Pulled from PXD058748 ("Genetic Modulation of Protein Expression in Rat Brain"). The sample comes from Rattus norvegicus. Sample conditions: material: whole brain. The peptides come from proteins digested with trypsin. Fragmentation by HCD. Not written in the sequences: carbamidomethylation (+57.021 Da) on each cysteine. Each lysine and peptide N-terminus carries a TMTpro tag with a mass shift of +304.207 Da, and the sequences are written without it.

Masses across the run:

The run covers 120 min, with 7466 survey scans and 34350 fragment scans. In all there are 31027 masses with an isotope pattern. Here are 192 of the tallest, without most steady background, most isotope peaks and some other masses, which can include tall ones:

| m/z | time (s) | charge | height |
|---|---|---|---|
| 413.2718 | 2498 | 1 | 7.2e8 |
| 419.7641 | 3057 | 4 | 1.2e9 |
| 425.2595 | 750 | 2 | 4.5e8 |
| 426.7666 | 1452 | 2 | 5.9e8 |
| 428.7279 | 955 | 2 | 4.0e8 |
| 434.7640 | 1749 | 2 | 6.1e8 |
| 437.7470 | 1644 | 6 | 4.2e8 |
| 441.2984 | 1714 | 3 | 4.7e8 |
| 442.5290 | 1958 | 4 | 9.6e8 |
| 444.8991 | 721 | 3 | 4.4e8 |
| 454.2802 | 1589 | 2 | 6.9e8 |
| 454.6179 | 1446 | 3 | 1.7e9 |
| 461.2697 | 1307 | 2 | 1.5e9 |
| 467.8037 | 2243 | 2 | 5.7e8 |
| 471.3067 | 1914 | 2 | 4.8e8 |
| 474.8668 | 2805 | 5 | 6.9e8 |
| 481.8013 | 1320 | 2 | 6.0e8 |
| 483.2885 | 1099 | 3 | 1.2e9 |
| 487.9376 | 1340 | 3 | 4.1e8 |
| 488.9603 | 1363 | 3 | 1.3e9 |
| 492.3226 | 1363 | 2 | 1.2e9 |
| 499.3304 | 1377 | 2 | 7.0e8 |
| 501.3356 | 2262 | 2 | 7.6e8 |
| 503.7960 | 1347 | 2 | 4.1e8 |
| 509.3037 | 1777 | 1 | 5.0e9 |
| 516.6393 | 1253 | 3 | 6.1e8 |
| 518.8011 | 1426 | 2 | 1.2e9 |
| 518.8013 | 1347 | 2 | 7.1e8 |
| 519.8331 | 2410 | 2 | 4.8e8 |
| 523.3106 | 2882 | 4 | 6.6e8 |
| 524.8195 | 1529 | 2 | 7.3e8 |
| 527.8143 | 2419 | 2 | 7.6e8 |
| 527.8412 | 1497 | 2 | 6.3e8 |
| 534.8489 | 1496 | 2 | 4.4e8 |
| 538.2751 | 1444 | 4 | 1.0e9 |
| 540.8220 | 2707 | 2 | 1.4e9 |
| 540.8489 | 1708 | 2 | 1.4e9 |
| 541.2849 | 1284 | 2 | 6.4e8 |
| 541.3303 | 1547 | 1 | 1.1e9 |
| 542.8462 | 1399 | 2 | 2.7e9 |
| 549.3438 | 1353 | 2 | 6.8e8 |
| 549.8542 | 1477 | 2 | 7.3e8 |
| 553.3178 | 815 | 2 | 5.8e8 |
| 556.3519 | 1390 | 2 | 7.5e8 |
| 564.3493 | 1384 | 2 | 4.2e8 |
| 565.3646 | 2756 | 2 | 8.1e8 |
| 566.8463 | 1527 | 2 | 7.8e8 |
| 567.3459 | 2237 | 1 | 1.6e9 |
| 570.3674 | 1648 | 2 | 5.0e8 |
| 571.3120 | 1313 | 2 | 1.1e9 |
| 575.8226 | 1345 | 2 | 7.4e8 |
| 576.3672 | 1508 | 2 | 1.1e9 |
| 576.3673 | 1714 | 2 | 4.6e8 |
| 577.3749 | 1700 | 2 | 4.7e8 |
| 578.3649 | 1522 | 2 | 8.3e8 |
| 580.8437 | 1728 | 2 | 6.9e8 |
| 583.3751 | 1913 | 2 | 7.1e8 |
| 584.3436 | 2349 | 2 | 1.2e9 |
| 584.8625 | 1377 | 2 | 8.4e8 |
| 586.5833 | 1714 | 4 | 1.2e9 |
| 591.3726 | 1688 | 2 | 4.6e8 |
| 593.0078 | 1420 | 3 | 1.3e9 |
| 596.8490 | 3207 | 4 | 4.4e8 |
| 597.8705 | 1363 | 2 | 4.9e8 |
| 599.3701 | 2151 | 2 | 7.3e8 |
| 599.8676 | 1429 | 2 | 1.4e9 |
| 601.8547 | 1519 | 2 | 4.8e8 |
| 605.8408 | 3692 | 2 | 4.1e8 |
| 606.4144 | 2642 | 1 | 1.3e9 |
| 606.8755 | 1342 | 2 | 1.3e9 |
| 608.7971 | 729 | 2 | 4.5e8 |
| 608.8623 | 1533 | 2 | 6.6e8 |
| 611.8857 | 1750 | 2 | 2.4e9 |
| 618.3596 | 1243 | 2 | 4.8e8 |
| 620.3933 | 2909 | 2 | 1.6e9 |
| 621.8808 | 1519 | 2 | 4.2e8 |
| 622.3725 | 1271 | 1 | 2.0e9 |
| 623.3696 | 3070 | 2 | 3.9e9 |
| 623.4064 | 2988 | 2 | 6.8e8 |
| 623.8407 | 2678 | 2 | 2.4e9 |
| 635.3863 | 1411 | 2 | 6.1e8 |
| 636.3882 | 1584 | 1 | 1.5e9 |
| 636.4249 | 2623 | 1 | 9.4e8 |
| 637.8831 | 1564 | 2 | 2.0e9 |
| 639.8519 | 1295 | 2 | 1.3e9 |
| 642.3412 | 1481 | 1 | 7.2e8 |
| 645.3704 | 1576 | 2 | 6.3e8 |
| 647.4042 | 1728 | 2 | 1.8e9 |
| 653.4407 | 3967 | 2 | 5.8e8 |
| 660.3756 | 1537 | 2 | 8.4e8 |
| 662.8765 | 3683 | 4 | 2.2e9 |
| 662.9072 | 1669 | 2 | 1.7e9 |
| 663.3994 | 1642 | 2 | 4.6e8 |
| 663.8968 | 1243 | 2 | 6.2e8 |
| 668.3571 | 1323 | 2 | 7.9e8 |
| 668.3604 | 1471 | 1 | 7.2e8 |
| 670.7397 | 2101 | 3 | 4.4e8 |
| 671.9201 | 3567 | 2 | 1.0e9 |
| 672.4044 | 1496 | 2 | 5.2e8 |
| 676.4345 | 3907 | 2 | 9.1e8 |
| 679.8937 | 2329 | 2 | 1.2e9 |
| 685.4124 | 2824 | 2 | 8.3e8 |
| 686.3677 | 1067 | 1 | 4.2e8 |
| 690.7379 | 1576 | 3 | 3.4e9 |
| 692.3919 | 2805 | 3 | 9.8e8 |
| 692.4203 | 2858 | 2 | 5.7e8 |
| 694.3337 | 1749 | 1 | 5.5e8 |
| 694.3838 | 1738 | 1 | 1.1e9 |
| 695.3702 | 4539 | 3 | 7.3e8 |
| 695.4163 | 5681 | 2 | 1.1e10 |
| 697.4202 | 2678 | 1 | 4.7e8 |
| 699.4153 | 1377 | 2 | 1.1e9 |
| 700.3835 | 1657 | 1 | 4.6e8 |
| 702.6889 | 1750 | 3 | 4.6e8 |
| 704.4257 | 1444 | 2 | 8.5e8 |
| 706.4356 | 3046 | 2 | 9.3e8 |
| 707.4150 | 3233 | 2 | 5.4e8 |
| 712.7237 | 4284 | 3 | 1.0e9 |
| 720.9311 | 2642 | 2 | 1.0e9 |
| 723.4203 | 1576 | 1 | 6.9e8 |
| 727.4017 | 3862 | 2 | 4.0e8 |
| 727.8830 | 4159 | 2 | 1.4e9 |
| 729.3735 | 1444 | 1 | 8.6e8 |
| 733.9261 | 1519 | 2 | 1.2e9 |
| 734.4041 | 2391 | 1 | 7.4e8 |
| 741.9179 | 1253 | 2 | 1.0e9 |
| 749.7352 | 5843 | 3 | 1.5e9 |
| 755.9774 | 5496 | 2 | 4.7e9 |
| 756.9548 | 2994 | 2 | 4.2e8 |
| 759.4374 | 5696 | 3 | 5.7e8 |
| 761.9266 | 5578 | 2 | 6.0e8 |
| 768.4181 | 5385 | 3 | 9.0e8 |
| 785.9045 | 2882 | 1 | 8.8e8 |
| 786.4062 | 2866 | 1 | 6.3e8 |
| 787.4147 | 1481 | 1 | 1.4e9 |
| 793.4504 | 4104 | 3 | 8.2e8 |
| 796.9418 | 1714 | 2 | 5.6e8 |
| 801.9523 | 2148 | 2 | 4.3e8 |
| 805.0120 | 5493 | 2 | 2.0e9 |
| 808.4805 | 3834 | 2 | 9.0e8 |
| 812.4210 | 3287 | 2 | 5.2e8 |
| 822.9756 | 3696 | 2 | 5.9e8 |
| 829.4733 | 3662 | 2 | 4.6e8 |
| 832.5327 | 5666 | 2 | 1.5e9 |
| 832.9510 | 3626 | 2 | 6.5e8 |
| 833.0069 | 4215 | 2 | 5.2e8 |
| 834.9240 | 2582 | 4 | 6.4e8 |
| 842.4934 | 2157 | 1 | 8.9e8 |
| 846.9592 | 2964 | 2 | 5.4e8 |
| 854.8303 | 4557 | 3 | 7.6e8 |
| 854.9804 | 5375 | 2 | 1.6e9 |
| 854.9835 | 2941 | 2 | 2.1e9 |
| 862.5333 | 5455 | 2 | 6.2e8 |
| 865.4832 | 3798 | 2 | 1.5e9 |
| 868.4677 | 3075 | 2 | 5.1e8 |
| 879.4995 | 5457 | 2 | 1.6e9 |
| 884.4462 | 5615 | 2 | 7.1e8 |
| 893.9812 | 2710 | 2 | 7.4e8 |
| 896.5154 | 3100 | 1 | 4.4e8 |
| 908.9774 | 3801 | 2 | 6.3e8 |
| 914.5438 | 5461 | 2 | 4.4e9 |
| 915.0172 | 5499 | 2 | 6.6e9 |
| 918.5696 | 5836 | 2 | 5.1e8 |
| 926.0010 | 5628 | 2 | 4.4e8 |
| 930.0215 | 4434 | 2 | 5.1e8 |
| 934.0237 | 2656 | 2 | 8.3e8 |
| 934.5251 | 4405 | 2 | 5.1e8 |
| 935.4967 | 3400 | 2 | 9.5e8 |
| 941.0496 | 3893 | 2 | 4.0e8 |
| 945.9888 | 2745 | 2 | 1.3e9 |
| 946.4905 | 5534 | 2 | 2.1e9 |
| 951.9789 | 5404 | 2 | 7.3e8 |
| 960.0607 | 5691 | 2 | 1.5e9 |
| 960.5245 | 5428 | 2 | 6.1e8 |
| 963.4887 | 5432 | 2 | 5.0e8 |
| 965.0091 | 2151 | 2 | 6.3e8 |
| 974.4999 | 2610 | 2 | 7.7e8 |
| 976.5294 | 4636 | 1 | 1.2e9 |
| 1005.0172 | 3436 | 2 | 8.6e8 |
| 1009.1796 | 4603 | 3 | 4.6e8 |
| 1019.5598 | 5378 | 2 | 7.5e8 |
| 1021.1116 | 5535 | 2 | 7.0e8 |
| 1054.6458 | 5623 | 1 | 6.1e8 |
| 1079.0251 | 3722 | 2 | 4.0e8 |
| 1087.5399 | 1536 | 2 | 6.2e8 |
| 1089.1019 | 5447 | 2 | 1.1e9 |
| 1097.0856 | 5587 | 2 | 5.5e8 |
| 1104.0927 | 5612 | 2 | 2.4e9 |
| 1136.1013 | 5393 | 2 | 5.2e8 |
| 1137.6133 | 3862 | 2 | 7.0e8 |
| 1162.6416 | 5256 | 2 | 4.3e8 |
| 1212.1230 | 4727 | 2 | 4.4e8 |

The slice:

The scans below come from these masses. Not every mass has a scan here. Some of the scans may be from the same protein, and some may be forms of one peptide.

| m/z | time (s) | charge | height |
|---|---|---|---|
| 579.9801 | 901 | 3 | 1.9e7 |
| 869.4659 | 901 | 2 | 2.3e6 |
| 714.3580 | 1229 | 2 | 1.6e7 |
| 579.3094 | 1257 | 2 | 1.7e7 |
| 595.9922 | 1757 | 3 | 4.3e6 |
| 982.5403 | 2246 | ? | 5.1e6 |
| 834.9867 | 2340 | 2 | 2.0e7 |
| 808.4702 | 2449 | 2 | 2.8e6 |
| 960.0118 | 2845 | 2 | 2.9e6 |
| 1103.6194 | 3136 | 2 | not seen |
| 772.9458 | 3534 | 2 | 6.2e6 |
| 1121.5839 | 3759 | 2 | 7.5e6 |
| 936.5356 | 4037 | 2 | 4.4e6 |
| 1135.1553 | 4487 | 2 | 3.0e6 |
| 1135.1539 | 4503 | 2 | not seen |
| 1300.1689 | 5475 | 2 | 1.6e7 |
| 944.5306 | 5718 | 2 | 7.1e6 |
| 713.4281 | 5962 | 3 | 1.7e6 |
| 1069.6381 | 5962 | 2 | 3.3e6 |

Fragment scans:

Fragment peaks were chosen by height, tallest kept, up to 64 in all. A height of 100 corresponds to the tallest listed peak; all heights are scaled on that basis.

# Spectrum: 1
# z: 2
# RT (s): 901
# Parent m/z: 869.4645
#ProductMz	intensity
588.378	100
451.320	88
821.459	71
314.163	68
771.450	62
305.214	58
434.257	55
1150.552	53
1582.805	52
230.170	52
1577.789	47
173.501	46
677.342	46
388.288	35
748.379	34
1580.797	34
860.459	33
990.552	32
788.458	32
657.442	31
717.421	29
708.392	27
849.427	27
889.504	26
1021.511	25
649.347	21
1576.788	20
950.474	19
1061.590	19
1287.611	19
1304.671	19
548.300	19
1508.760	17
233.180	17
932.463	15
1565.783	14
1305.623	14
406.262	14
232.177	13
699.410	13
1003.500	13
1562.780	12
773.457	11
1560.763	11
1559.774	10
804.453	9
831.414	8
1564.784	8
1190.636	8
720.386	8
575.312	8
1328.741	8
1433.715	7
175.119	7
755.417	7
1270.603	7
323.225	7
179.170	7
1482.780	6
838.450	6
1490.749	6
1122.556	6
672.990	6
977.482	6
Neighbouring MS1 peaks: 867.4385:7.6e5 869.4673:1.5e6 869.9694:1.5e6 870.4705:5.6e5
Matches: {"ENEATTAEHK": "confident, 99%"}
Source protein: BTB/POZ domain-containing protein 8 (Btbd8, D4A0X3)
Peak labels: 451.32 [y1], 588.38 [y2], 717.42 [y3], 788.46 [y4], 889.50 [y5], 990.55 [y6], 1061.59 [y7], 1190.64 [y8], 1304.67 [y9], 434.26 [b1], 548.30 [b2], 677.34 [b3], 748.38 [b4], 849.43 [b5], 950.47 [b6], 1021.51 [b7], 1150.55 [b8], 1287.61 [b9], 699.41 [y3-H2O], 831.41 [b5-H2O], 932.46 [b6-H2O], 1003.50 [b7-H2O], 406.26 [a1], 649.35 [a3], 720.39 [a4], 1122.56 [a8], 860.46 [parent-H2O++], 305.21 [intact tag]

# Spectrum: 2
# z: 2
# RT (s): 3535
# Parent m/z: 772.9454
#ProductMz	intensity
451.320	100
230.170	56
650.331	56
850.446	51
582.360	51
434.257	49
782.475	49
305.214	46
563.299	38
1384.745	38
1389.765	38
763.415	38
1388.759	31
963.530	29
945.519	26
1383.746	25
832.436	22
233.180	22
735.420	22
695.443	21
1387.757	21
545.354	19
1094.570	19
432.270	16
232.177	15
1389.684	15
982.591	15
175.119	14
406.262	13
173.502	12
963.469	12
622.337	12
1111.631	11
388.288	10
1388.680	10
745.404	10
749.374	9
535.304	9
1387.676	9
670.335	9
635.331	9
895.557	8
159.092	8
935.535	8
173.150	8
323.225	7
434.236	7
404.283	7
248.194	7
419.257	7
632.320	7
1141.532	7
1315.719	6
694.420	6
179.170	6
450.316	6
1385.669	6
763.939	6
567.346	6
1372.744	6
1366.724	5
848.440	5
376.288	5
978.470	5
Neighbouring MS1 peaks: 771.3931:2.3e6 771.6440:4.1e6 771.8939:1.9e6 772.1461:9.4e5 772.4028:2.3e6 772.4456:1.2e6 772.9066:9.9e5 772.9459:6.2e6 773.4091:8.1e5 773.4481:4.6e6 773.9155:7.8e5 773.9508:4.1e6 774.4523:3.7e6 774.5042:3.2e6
Matches: {"EESISLMK": "confident, 99%"}
Source protein: Structural maintenance of chromosomes protein 3 (Smc3, P97690)
Peak labels: 451.32 [y1], 582.36 [y2], 695.44 [y3], 782.48 [y4], 895.56 [y5], 982.59 [y6], 1111.63 [y7], 434.26 [b1], 563.30 [b2], 650.33 [b3], 763.42 [b4], 850.45 [b5], 963.53 [b6], 1094.57 [b7], 632.32 [b3-H2O], 745.40 [b4-H2O], 832.44 [b5-H2O], 945.52 [b6-H2O], 406.26 [a1], 535.30 [a2], 622.34 [a3], 735.42 [a4], 935.54 [a6], 763.94 [parent-H2O++], 305.21 [intact tag]

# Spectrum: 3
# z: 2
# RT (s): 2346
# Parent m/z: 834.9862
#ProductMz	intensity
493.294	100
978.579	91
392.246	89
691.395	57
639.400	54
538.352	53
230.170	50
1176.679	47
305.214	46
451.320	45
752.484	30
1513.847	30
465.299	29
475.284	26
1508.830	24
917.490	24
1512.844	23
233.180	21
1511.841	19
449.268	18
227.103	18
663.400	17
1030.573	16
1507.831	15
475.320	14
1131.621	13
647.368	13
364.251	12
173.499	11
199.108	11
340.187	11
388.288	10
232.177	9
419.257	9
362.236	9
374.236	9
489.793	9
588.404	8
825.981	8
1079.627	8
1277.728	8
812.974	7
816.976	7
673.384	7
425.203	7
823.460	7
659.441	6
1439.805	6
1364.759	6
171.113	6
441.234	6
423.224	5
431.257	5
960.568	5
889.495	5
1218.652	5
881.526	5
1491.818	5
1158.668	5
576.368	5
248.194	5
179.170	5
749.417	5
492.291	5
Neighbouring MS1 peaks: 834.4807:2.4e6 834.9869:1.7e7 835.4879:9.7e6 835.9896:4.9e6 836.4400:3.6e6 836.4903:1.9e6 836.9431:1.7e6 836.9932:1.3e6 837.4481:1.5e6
Matches: {"STPTPELTSK": "confident, 99%"}
Source protein: SH3-containing GRB2-like protein 3-interacting protein 1 (Sgip1, P0DJJ3)
Peak labels: 451.32 [y1], 538.35 [y2], 639.40 [y3], 752.48 [y4], 881.53 [y5], 978.58 [y6], 489.79 [y6++], 1079.63 [y7], 1176.68 [y8], 1277.73 [y9], 392.25 [b1], 493.29 [b2], 691.40 [b4], 917.49 [b6], 1030.57 [b7], 1131.62 [b8], 1218.65 [b9], 960.57 [y6-H2O], 1158.67 [y8-H2O], 475.28 [b2-H2O], 673.38 [b4-H2O], 364.25 [a1], 465.30 [a2], 663.40 [a4], 889.50 [a6], 825.98 [parent-H2O++], 171.11 [int. TP-CO], 199.11 [int. TP], 227.10 [int. PE], 340.19 [int. PEL], 425.20 [int. PTPE], 441.23 [int. TPEL], 305.21 [intact tag]

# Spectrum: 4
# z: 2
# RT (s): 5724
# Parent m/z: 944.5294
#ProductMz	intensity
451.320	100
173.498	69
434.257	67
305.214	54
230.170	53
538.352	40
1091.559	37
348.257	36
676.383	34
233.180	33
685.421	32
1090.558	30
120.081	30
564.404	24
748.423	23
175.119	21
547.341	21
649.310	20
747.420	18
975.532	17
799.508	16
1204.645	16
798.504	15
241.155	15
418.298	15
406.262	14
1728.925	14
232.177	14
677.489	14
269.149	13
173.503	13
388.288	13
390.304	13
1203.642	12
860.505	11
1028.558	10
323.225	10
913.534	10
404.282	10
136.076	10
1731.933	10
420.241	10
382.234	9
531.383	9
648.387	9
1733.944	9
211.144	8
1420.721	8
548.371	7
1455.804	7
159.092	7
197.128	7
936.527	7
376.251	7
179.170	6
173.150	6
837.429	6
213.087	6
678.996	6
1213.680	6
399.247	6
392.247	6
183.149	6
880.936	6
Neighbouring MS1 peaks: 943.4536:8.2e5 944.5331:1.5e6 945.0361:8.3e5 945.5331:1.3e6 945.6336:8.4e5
Matches: {"ELEALDDIFSK": "confident, 99%"}
Source protein: Neudesin (Nenf, Q6IUR5)
Peak labels: 451.32 [y1], 538.35 [y2], 685.42 [y3], 798.50 [y4], 913.53 [y5], 1028.56 [y6], 434.26 [b1], 547.34 [b2], 676.38 [b3], 747.42 [b4], 860.51 [b5], 975.53 [b6], 1090.56 [b7], 1203.64 [b8], 406.26 [a1], 648.39 [a3], 120.08 [immonium F], 305.21 [intact tag], 799.51 [y4 isotope], 1091.56 [b7 isotope], 1204.65 [b8 isotope]

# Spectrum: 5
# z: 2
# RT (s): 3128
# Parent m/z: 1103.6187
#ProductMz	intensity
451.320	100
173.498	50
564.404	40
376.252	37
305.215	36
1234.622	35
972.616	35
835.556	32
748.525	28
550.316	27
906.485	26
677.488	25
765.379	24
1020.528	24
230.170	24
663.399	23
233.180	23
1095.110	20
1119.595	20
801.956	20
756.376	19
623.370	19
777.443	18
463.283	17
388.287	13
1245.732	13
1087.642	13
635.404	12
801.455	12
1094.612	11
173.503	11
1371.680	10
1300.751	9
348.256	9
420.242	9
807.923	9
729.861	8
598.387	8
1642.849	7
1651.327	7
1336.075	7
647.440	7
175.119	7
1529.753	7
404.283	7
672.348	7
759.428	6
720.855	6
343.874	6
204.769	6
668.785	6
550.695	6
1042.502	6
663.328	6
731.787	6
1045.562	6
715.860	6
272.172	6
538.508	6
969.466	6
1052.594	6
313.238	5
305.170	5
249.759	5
Matches: {"ASSLNENVDHSALLK": "confident, 99%"}
Source protein: Neurabin-2 (Ppp1r9b, O35274)
Peak labels: 451.32 [y1], 564.40 [y2], 677.49 [y3], 748.53 [y4], 835.56 [y5], 972.62 [y6], 1087.64 [y7], 1300.75 [y9], 376.25 [b1], 463.28 [b2], 550.32 [b3], 663.40 [b4], 777.44 [b5], 906.49 [b6], 1020.53 [b7], 1119.60 [b8], 1234.62 [b9], 1371.68 [b10], 729.86 [b11++], 1529.75 [b12], 765.38 [b12++], 1642.85 [b13], 759.43 [b5-H2O], 720.86 [b11-H2O++], 756.38 [b12-H2O++], 348.26 [a1], 635.40 [a4], 1094.61 [parent-H2O++], 1095.11 [parent-NH3++], 305.22 [intact tag]

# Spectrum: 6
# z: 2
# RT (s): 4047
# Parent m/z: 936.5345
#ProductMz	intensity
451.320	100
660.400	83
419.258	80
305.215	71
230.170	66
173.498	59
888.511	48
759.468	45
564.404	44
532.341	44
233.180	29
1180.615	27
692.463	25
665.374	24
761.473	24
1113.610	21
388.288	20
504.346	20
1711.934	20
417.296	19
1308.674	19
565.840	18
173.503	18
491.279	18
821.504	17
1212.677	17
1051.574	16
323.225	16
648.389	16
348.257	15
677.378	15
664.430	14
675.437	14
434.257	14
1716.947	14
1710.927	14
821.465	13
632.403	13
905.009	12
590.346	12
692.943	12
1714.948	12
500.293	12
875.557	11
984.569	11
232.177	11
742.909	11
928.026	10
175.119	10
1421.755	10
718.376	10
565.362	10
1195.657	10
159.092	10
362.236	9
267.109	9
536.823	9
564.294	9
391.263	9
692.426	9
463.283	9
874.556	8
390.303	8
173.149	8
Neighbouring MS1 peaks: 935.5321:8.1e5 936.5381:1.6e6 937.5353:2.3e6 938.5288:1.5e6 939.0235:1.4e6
Matches: {"NLQVEYEQLK": "fairly confident, 90%"}
Source protein: Utrophin (Utrn, G3V7L1)
Peak labels: 451.32 [y1], 564.40 [y2], 692.46 [y3], 821.50 [y4], 984.57 [y5], 1113.61 [y6], 1212.68 [y7], 419.26 [b1], 532.34 [b2], 660.40 [b3], 759.47 [b4], 888.51 [b5], 1051.57 [b6], 1180.62 [b7], 1308.67 [b8], 1421.76 [b9], 675.44 [y3-NH3], 1195.66 [y7-NH3], 391.26 [a1], 504.35 [a2], 632.40 [a3], 928.03 [parent-NH3++], 305.22 [intact tag]

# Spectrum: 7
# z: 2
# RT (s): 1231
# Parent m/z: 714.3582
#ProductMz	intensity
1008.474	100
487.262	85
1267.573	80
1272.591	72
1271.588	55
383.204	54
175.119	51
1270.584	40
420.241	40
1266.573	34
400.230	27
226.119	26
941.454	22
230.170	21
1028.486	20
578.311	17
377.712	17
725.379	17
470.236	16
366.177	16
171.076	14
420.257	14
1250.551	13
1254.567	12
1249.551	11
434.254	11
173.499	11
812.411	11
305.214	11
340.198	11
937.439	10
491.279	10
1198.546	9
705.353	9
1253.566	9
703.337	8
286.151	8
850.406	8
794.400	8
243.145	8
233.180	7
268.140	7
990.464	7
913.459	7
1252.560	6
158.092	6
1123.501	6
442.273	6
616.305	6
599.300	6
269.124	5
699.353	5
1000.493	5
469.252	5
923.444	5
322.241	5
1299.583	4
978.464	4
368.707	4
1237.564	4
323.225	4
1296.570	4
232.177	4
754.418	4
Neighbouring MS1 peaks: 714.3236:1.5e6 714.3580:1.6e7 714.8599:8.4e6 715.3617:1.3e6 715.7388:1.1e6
Matches: {"DASFSESPQR": "confident, 99%"}
Source protein: Utrophin (Utrn, G3V7L1)
Peak labels: 175.12 [y1], 400.23 [y3], 487.26 [y4], 616.31 [y5], 703.34 [y6], 850.41 [y7], 937.44 [y8], 1008.47 [y9], 420.24 [b1], 491.28 [b2], 578.31 [b3], 725.38 [b4], 812.41 [b5], 941.45 [b6], 1028.49 [b7], 158.09 [y1-NH3], 286.15 [y2-NH3], 383.20 [y3-NH3], 469.25 [y4-H2O], 470.24 [y4-NH3], 990.46 [y9-H2O], 794.40 [b5-H2O], 923.44 [b6-H2O], 913.46 [a6], 1000.49 [a7], 705.35 [parent-H2O++], 226.12 [int. PQ], 305.21 [intact tag]

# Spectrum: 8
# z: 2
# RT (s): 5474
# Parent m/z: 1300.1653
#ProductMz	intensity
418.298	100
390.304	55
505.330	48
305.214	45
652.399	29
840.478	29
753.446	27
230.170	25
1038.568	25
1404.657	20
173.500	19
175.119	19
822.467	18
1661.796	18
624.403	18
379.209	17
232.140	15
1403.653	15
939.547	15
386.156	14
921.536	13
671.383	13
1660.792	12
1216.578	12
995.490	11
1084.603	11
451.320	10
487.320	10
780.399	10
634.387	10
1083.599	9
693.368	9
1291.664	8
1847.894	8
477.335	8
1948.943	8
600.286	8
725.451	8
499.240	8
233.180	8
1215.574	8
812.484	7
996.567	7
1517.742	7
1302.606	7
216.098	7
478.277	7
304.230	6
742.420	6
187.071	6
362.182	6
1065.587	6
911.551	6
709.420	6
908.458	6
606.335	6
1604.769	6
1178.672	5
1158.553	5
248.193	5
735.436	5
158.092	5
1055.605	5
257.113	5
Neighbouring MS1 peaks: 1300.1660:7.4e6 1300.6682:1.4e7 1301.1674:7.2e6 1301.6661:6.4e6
Matches: {"LSFTSVGSITSGYSQSSQVFGR": "confident, 99%"}
Source protein: Neurofilament light polypeptide (Nefl, P19527)
Peak labels: 175.12 [y1], 232.14 [y2], 379.21 [y3], 478.28 [y4], 606.34 [y5], 693.37 [y6], 780.40 [y7], 908.46 [y8], 995.49 [y9], 1158.55 [y10], 1215.57 [y11], 1302.61 [y12], 1403.65 [y13], 1660.79 [y16], 418.30 [b1], 505.33 [b2], 652.40 [b3], 753.45 [b4], 840.48 [b5], 939.55 [b6], 996.57 [b7], 1083.60 [b8], 158.09 [y1-NH3], 362.18 [y3-NH3], 487.32 [b2-H2O], 634.39 [b3-H2O], 735.44 [b4-H2O], 822.47 [b5-H2O], 921.54 [b6-H2O], 1065.59 [b8-H2O], 1178.67 [b9-H2O], 390.30 [a1], 477.34 [a2], 624.40 [a3], 725.45 [a4], 812.48 [a5], 911.55 [a6], 1055.61 [a8], 1291.66 [parent-NH3++], 216.10 [int. SQ], 305.21 [intact tag], 1084.60 [b8 isotope], 1404.66 [y13 isotope], 1661.80 [y16 isotope]

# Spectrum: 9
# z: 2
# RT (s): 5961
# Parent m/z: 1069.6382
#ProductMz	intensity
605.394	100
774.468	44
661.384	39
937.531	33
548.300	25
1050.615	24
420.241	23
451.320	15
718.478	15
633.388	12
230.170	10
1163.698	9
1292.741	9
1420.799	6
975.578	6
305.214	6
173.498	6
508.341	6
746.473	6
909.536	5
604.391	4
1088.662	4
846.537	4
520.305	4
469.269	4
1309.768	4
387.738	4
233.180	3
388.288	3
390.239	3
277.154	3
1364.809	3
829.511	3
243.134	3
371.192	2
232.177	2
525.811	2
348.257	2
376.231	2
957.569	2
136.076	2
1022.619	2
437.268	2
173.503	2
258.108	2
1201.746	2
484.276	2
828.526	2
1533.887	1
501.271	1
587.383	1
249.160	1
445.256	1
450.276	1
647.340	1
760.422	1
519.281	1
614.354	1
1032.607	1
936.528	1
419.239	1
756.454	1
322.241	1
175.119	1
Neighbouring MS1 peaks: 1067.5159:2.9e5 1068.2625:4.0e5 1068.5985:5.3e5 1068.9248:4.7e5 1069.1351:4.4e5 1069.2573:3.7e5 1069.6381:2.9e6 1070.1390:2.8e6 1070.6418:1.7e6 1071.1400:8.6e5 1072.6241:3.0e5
Matches: {"DQLIYLLEQLPGK": "confident, 99%"}
Source protein: Vacuolar protein sorting-associated protein 33B (Vps33b, Q63616)
Peak labels: 451.32 [y1], 508.34 [y2], 605.39 [y3], 718.48 [y4], 846.54 [y5], 975.58 [y6], 1088.66 [y7], 1201.75 [y8], 1364.81 [y9], 420.24 [b1], 548.30 [b2], 661.38 [b3], 774.47 [b4], 937.53 [b5], 1050.62 [b6], 1163.70 [b7], 1292.74 [b8], 1420.80 [b9], 1533.89 [b10], 587.38 [y3-H2O], 829.51 [y5-NH3], 957.57 [y6-H2O], 756.45 [b4-H2O], 1032.61 [b6-H2O], 520.31 [a2], 633.39 [a3], 746.47 [a4], 909.54 [a5], 1022.62 [a6], 243.13 [int. LE], 249.16 [int. IY-CO], 258.11 [int. EQ], 277.15 [int. IY], 371.19 [int. LEQ], 390.24 [int. LIY], 484.28 [int. LLEQ], 519.28 [int. YLLE], 136.08 [immonium Y], 305.21 [intact tag]

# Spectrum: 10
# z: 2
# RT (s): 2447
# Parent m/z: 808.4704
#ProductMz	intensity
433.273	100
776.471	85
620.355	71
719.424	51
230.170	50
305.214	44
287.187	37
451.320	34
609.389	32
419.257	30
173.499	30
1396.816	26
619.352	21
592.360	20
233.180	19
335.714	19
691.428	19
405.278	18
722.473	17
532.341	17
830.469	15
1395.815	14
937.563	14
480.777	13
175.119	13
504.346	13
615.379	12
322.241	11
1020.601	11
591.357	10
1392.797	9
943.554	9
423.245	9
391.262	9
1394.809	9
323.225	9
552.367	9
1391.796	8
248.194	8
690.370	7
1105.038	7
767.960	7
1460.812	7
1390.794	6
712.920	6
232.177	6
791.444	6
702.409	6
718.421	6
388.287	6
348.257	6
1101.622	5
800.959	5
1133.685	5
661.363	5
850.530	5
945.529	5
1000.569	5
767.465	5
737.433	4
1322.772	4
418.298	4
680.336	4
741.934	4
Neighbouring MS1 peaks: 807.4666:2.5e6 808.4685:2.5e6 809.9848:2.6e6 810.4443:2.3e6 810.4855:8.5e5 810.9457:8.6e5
Matches: {"NLM[Oxidation]SQLGTK": "confident, 99%"}
Source protein: Syntaxin-12 (Stx12, G3V7P1)
Peak labels: 451.32 [y1], 552.37 [y2], 609.39 [y3], 722.47 [y4], 850.53 [y5], 937.56 [y6], 419.26 [b1], 532.34 [b2], 592.36 [y3-NH3], 1020.60 [y7-CH4SO], 1133.69 [y8-CH4SO], 615.38 [b3-CH4SO], 661.36 [b3-H2O], 702.41 [b4-CH4SO], 830.47 [b5-CH4SO], 943.55 [b6-CH4SO], 1000.57 [b7-CH4SO], 1101.62 [b8-CH4SO], 391.26 [a1], 504.35 [a2], 776.47 [parent-CH4SO++], 305.21 [intact tag]

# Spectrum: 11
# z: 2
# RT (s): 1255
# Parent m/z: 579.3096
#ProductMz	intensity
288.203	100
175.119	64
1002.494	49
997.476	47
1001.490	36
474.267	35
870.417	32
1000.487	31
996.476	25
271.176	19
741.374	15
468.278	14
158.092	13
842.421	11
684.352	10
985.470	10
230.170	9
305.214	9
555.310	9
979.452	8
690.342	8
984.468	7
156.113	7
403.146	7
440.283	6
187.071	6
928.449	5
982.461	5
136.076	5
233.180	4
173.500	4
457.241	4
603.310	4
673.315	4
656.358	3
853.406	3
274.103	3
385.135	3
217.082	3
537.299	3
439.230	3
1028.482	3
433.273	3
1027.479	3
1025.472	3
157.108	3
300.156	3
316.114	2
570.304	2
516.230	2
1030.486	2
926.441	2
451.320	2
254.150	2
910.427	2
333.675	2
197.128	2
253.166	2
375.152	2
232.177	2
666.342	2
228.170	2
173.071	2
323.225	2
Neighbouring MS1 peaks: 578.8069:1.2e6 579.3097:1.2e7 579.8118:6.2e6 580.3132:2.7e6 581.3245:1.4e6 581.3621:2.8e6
Matches: {"YSEGEIR": "confident, 99%"}
Source protein: Ubiquitin carboxyl-terminal hydrolase (Uchl5, A0ABK0LGX9)
Peak labels: 175.12 [y1], 288.20 [y2], 474.27 [y4], 603.31 [y5], 690.34 [y6], 468.28 [b1], 555.31 [b2], 684.35 [b3], 741.37 [b4], 870.42 [b5], 157.11 [y1-H2O], 158.09 [y1-NH3], 271.18 [y2-NH3], 457.24 [y4-NH3], 673.32 [y6-NH3], 537.30 [b2-H2O], 666.34 [b3-H2O], 440.28 [a1], 656.36 [a3], 842.42 [a5], 570.30 [parent-H2O++], 187.07 [int. EG], 217.08 [int. SE], 274.10 [int. SEG], 300.16 [int. GEI], 316.11 [int. EGE], 403.15 [int. SEGE], 136.08 [immonium Y], 305.21 [intact tag]

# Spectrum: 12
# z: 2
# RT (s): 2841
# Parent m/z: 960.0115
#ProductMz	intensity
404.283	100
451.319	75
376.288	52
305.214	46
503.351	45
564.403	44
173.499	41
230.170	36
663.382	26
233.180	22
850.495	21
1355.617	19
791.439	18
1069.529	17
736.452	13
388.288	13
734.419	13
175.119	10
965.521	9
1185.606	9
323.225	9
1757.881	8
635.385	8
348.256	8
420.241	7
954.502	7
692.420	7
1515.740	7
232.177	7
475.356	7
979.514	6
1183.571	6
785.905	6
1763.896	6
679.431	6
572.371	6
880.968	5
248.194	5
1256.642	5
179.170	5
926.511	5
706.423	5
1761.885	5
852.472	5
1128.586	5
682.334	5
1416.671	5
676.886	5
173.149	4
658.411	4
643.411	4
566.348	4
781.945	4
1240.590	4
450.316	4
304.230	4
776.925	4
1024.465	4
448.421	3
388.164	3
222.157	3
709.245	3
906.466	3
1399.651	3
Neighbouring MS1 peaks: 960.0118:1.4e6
Matches: {"VVCAGYDNGDIK": "confident, 99%"}
Source protein: Dynein axonemal assembly factor 10 (Dnaaf10, A0ABK0LB32)
Peak labels: 451.32 [y1], 564.40 [y2], 679.43 [y3], 736.45 [y4], 850.50 [y5], 965.52 [y6], 1128.59 [y7], 1185.61 [y8], 1256.64 [y9], 1416.67 [y10], 1515.74 [y11], 404.28 [b1], 503.35 [b2], 663.38 [b3], 734.42 [b4], 791.44 [b5], 954.50 [b6], 1069.53 [b7], 1183.57 [b8], 1240.59 [b9], 1355.62 [b10], 1399.65 [y10-NH3], 376.29 [a1], 475.36 [a2], 635.39 [a3], 706.42 [a4], 926.51 [a6], 388.16 [int. VCAG], 305.21 [intact tag]

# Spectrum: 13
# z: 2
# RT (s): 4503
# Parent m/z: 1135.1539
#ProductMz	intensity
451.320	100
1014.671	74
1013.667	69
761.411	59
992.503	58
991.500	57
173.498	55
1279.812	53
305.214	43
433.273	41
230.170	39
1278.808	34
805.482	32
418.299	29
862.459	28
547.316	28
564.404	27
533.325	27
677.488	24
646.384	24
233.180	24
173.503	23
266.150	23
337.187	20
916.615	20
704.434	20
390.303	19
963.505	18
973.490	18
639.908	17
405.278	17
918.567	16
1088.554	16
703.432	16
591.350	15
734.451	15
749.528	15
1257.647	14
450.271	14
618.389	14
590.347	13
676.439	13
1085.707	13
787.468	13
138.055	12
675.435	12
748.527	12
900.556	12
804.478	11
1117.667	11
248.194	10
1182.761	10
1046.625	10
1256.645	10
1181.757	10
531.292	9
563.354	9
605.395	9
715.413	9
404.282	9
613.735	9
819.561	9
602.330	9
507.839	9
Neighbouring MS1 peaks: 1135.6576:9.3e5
Matches: {"QNVDTEPPAPPAALLK": "confident, 99%"}
Source protein: Caskin-2 (Caskin2, A6HKQ8)
Peak labels: 451.32 [y1], 564.40 [y2], 677.49 [y3], 748.53 [y4], 819.56 [y5], 916.62 [y6], 1013.67 [y7], 1181.76 [y9], 1278.81 [y10], 639.91 [y10++], 704.43 [y11++], 433.27 [b1], 547.32 [b2], 646.38 [b3], 761.41 [b4], 862.46 [b5], 991.50 [b6], 1088.55 [b7], 1256.65 [b9], 973.49 [b6-H2O], 405.28 [a1], 618.39 [a3], 963.51 [a6], 266.15 [int. PPA], 337.19 [int. APPA], 450.27 [int. PPAAL], 531.29 [int. PPAPPA], 563.35 [int. PPAALL], 305.21 [intact tag], 992.50 [b6 isotope], 1014.67 [y7 isotope], 1182.76 [y9 isotope], 1257.65 [b9 isotope], 1279.81 [y10 isotope]

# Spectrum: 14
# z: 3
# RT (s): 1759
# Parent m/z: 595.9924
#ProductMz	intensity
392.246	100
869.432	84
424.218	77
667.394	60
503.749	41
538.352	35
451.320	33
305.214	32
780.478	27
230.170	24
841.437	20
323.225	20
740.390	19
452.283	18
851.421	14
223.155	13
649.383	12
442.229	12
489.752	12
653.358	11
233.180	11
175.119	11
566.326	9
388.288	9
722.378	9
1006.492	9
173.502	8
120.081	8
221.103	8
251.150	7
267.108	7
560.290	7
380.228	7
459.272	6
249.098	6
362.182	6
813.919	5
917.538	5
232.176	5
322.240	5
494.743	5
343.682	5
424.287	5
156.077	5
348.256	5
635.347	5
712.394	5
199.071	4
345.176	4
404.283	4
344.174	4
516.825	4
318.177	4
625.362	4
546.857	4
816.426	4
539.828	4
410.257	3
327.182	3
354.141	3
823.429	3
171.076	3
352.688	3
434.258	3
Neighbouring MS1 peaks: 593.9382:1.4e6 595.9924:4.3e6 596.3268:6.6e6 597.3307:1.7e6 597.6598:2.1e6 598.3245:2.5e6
Matches: {"FNSSEHIESK": "confident, 99%"}
Source protein: H/ACA ribonucleoprotein complex non-core subunit NAF1 (Naf1, Q52KK4)
Peak labels: 451.32 [y1], 538.35 [y2], 667.39 [y3], 780.48 [y4], 917.54 [y5], 459.27 [y5++], 452.28 [b1], 566.33 [b2], 653.36 [b3], 740.39 [b4], 869.43 [b5], 1006.49 [b6], 503.75 [b6++], 560.29 [b7++], 649.38 [y3-H2O], 635.35 [b3-H2O], 722.38 [b4-H2O], 851.42 [b5-H2O], 494.74 [b6-H2O++], 424.29 [a1], 625.36 [a3], 712.39 [a4], 841.44 [a5], 223.16 [int. HI-CO], 249.10 [int. EH-H2O], 251.15 [int. HI], 267.11 [int. EH], 354.14 [int. SEH], 120.08 [immonium F], 305.21 [intact tag]

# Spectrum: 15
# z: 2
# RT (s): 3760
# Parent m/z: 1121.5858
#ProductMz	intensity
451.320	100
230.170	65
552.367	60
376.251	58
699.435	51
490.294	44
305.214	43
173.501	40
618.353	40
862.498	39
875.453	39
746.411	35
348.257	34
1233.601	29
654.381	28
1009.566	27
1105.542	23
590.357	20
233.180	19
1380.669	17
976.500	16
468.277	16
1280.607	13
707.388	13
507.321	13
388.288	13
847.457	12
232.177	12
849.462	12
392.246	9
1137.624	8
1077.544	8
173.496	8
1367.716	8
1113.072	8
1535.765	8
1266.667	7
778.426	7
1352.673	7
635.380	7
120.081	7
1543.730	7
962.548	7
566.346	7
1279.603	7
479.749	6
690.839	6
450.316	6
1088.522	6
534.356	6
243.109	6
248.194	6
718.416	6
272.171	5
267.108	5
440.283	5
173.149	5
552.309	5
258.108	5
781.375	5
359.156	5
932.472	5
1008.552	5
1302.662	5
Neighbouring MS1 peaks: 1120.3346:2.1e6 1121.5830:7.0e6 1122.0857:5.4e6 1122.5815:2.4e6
Matches: {"ANQQETEQFYFTK": "confident, 99%"}
Source protein: SLIT-ROBO Rho GTPase-activating protein 2 (Srgap2, D4A208)
Peak labels: 451.32 [y1], 552.37 [y2], 699.44 [y3], 862.50 [y4], 1009.57 [y5], 1137.62 [y6], 1266.67 [y7], 1367.72 [y8], 376.25 [b1], 490.29 [b2], 618.35 [b3], 746.41 [b4], 875.45 [b5], 976.50 [b6], 1105.54 [b7], 1233.60 [b8], 1380.67 [b9], 1543.73 [b10], 534.36 [y2-H2O], 1088.52 [b7-NH3], 348.26 [a1], 590.36 [a3], 718.42 [a4], 847.46 [a5], 1077.54 [a7], 1352.67 [a9], 1113.07 [parent-NH3++], 243.11 [int. NQ], 258.11 [int. QE], 359.16 [int. QET], 120.08 [immonium F], 305.21 [intact tag]
Likely also present: SVTDAALPGQSSGPFYSPR (2+), giving 272.17 [y2], 707.39 [b4], 778.43 [b5], 849.46 [b6], 962.55 [b7], 1279.60 [y12]

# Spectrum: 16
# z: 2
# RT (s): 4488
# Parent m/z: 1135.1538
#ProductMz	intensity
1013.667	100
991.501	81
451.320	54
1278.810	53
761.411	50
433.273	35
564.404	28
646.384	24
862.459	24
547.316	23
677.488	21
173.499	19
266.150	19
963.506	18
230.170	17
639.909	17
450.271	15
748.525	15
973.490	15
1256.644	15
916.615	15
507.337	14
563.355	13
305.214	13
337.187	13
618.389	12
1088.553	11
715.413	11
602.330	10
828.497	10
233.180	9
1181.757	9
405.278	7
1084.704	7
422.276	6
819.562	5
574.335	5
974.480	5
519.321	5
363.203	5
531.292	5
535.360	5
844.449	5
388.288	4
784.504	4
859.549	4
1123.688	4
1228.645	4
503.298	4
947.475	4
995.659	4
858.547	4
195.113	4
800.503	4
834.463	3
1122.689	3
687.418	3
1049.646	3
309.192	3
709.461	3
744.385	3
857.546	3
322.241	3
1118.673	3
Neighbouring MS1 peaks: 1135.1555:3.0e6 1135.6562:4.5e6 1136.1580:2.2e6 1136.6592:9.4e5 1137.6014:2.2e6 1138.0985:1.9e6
Same precursor as scan 13 and at about the same time. Shared peaks include scan 13's y3, y4, y5, y6, y7, y9, y10 and y10++.
Matches: {"QNVDTEPPAPPAALLK": "confident, 99%"}
Source protein: Caskin-2 (Caskin2, A6HKQ8)
Peak labels: 451.32 [y1], 564.40 [y2], 677.49 [y3], 748.53 [y4], 819.56 [y5], 916.62 [y6], 1013.67 [y7], 1084.70 [y8], 1181.76 [y9], 1278.81 [y10], 639.91 [y10++], 433.27 [b1], 547.32 [b2], 646.38 [b3], 761.41 [b4], 862.46 [b5], 991.50 [b6], 1088.55 [b7], 1256.64 [b9], 744.39 [b4-NH3], 844.45 [b5-H2O], 973.49 [b6-H2O], 974.48 [b6-NH3], 405.28 [a1], 519.32 [a2], 618.39 [a3], 834.46 [a5], 963.51 [a6], 1228.65 [a9], 195.11 [int. PP], 266.15 [int. PPA], 337.19 [int. APPA], 363.20 [int. PPAP], 450.27 [int. PPAAL], 531.29 [int. PPAPPA], 563.36 [int. PPAALL], 305.21 [intact tag]

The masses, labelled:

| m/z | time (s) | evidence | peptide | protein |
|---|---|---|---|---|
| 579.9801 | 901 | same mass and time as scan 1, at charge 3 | ENEATTAEHK | Btbd8 |
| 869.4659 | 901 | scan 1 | ENEATTAEHK | Btbd8 |
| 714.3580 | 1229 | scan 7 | DASFSESPQR | Utrn |
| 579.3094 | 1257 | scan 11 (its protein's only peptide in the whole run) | YSEGEIR | Uchl5 (rests on one peptide) |
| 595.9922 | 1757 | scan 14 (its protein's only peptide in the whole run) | FNSSEHIESK | Naf1 (rests on one peptide) |
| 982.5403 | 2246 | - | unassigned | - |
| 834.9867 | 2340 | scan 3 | STPTPELTSK | Sgip1 |
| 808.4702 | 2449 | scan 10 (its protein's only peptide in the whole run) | NLM[Oxidation]SQLGTK | Stx12 (rests on one peptide) |
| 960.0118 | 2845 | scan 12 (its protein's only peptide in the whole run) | VVCAGYDNGDIK | Dnaaf10 (rests on one peptide) |
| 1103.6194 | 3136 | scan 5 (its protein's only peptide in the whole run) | ASSLNENVDHSALLK | Ppp1r9b (rests on one peptide) |
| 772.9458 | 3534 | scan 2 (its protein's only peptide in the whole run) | EESISLMK | Smc3 (rests on one peptide) |
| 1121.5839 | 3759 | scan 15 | ANQQETEQFYFTK | Srgap2 |
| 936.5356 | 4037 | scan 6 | NLQVEYEQLK | Utrn |
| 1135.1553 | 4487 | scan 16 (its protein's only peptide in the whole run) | QNVDTEPPAPPAALLK | Caskin2 (rests on one peptide) |
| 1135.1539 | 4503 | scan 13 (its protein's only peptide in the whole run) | QNVDTEPPAPPAALLK | Caskin2 (rests on one peptide) |
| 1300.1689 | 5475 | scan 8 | LSFTSVGSITSGYSQSSQVFGR | Nefl |
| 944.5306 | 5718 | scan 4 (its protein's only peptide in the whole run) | ELEALDDIFSK | Nenf (rests on one peptide) |
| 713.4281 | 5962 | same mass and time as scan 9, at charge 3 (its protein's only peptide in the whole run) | DQLIYLLEQLPGK | Vps33b (rests on one peptide) |
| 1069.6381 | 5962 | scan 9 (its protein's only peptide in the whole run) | DQLIYLLEQLPGK | Vps33b (rests on one peptide) |

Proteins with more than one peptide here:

- Scans 6 and 7: 2 peptides of Utrophin (Utrn, G3V7L1). These scans cover residues 823-832 and 3263-3272 of its 3419 residues.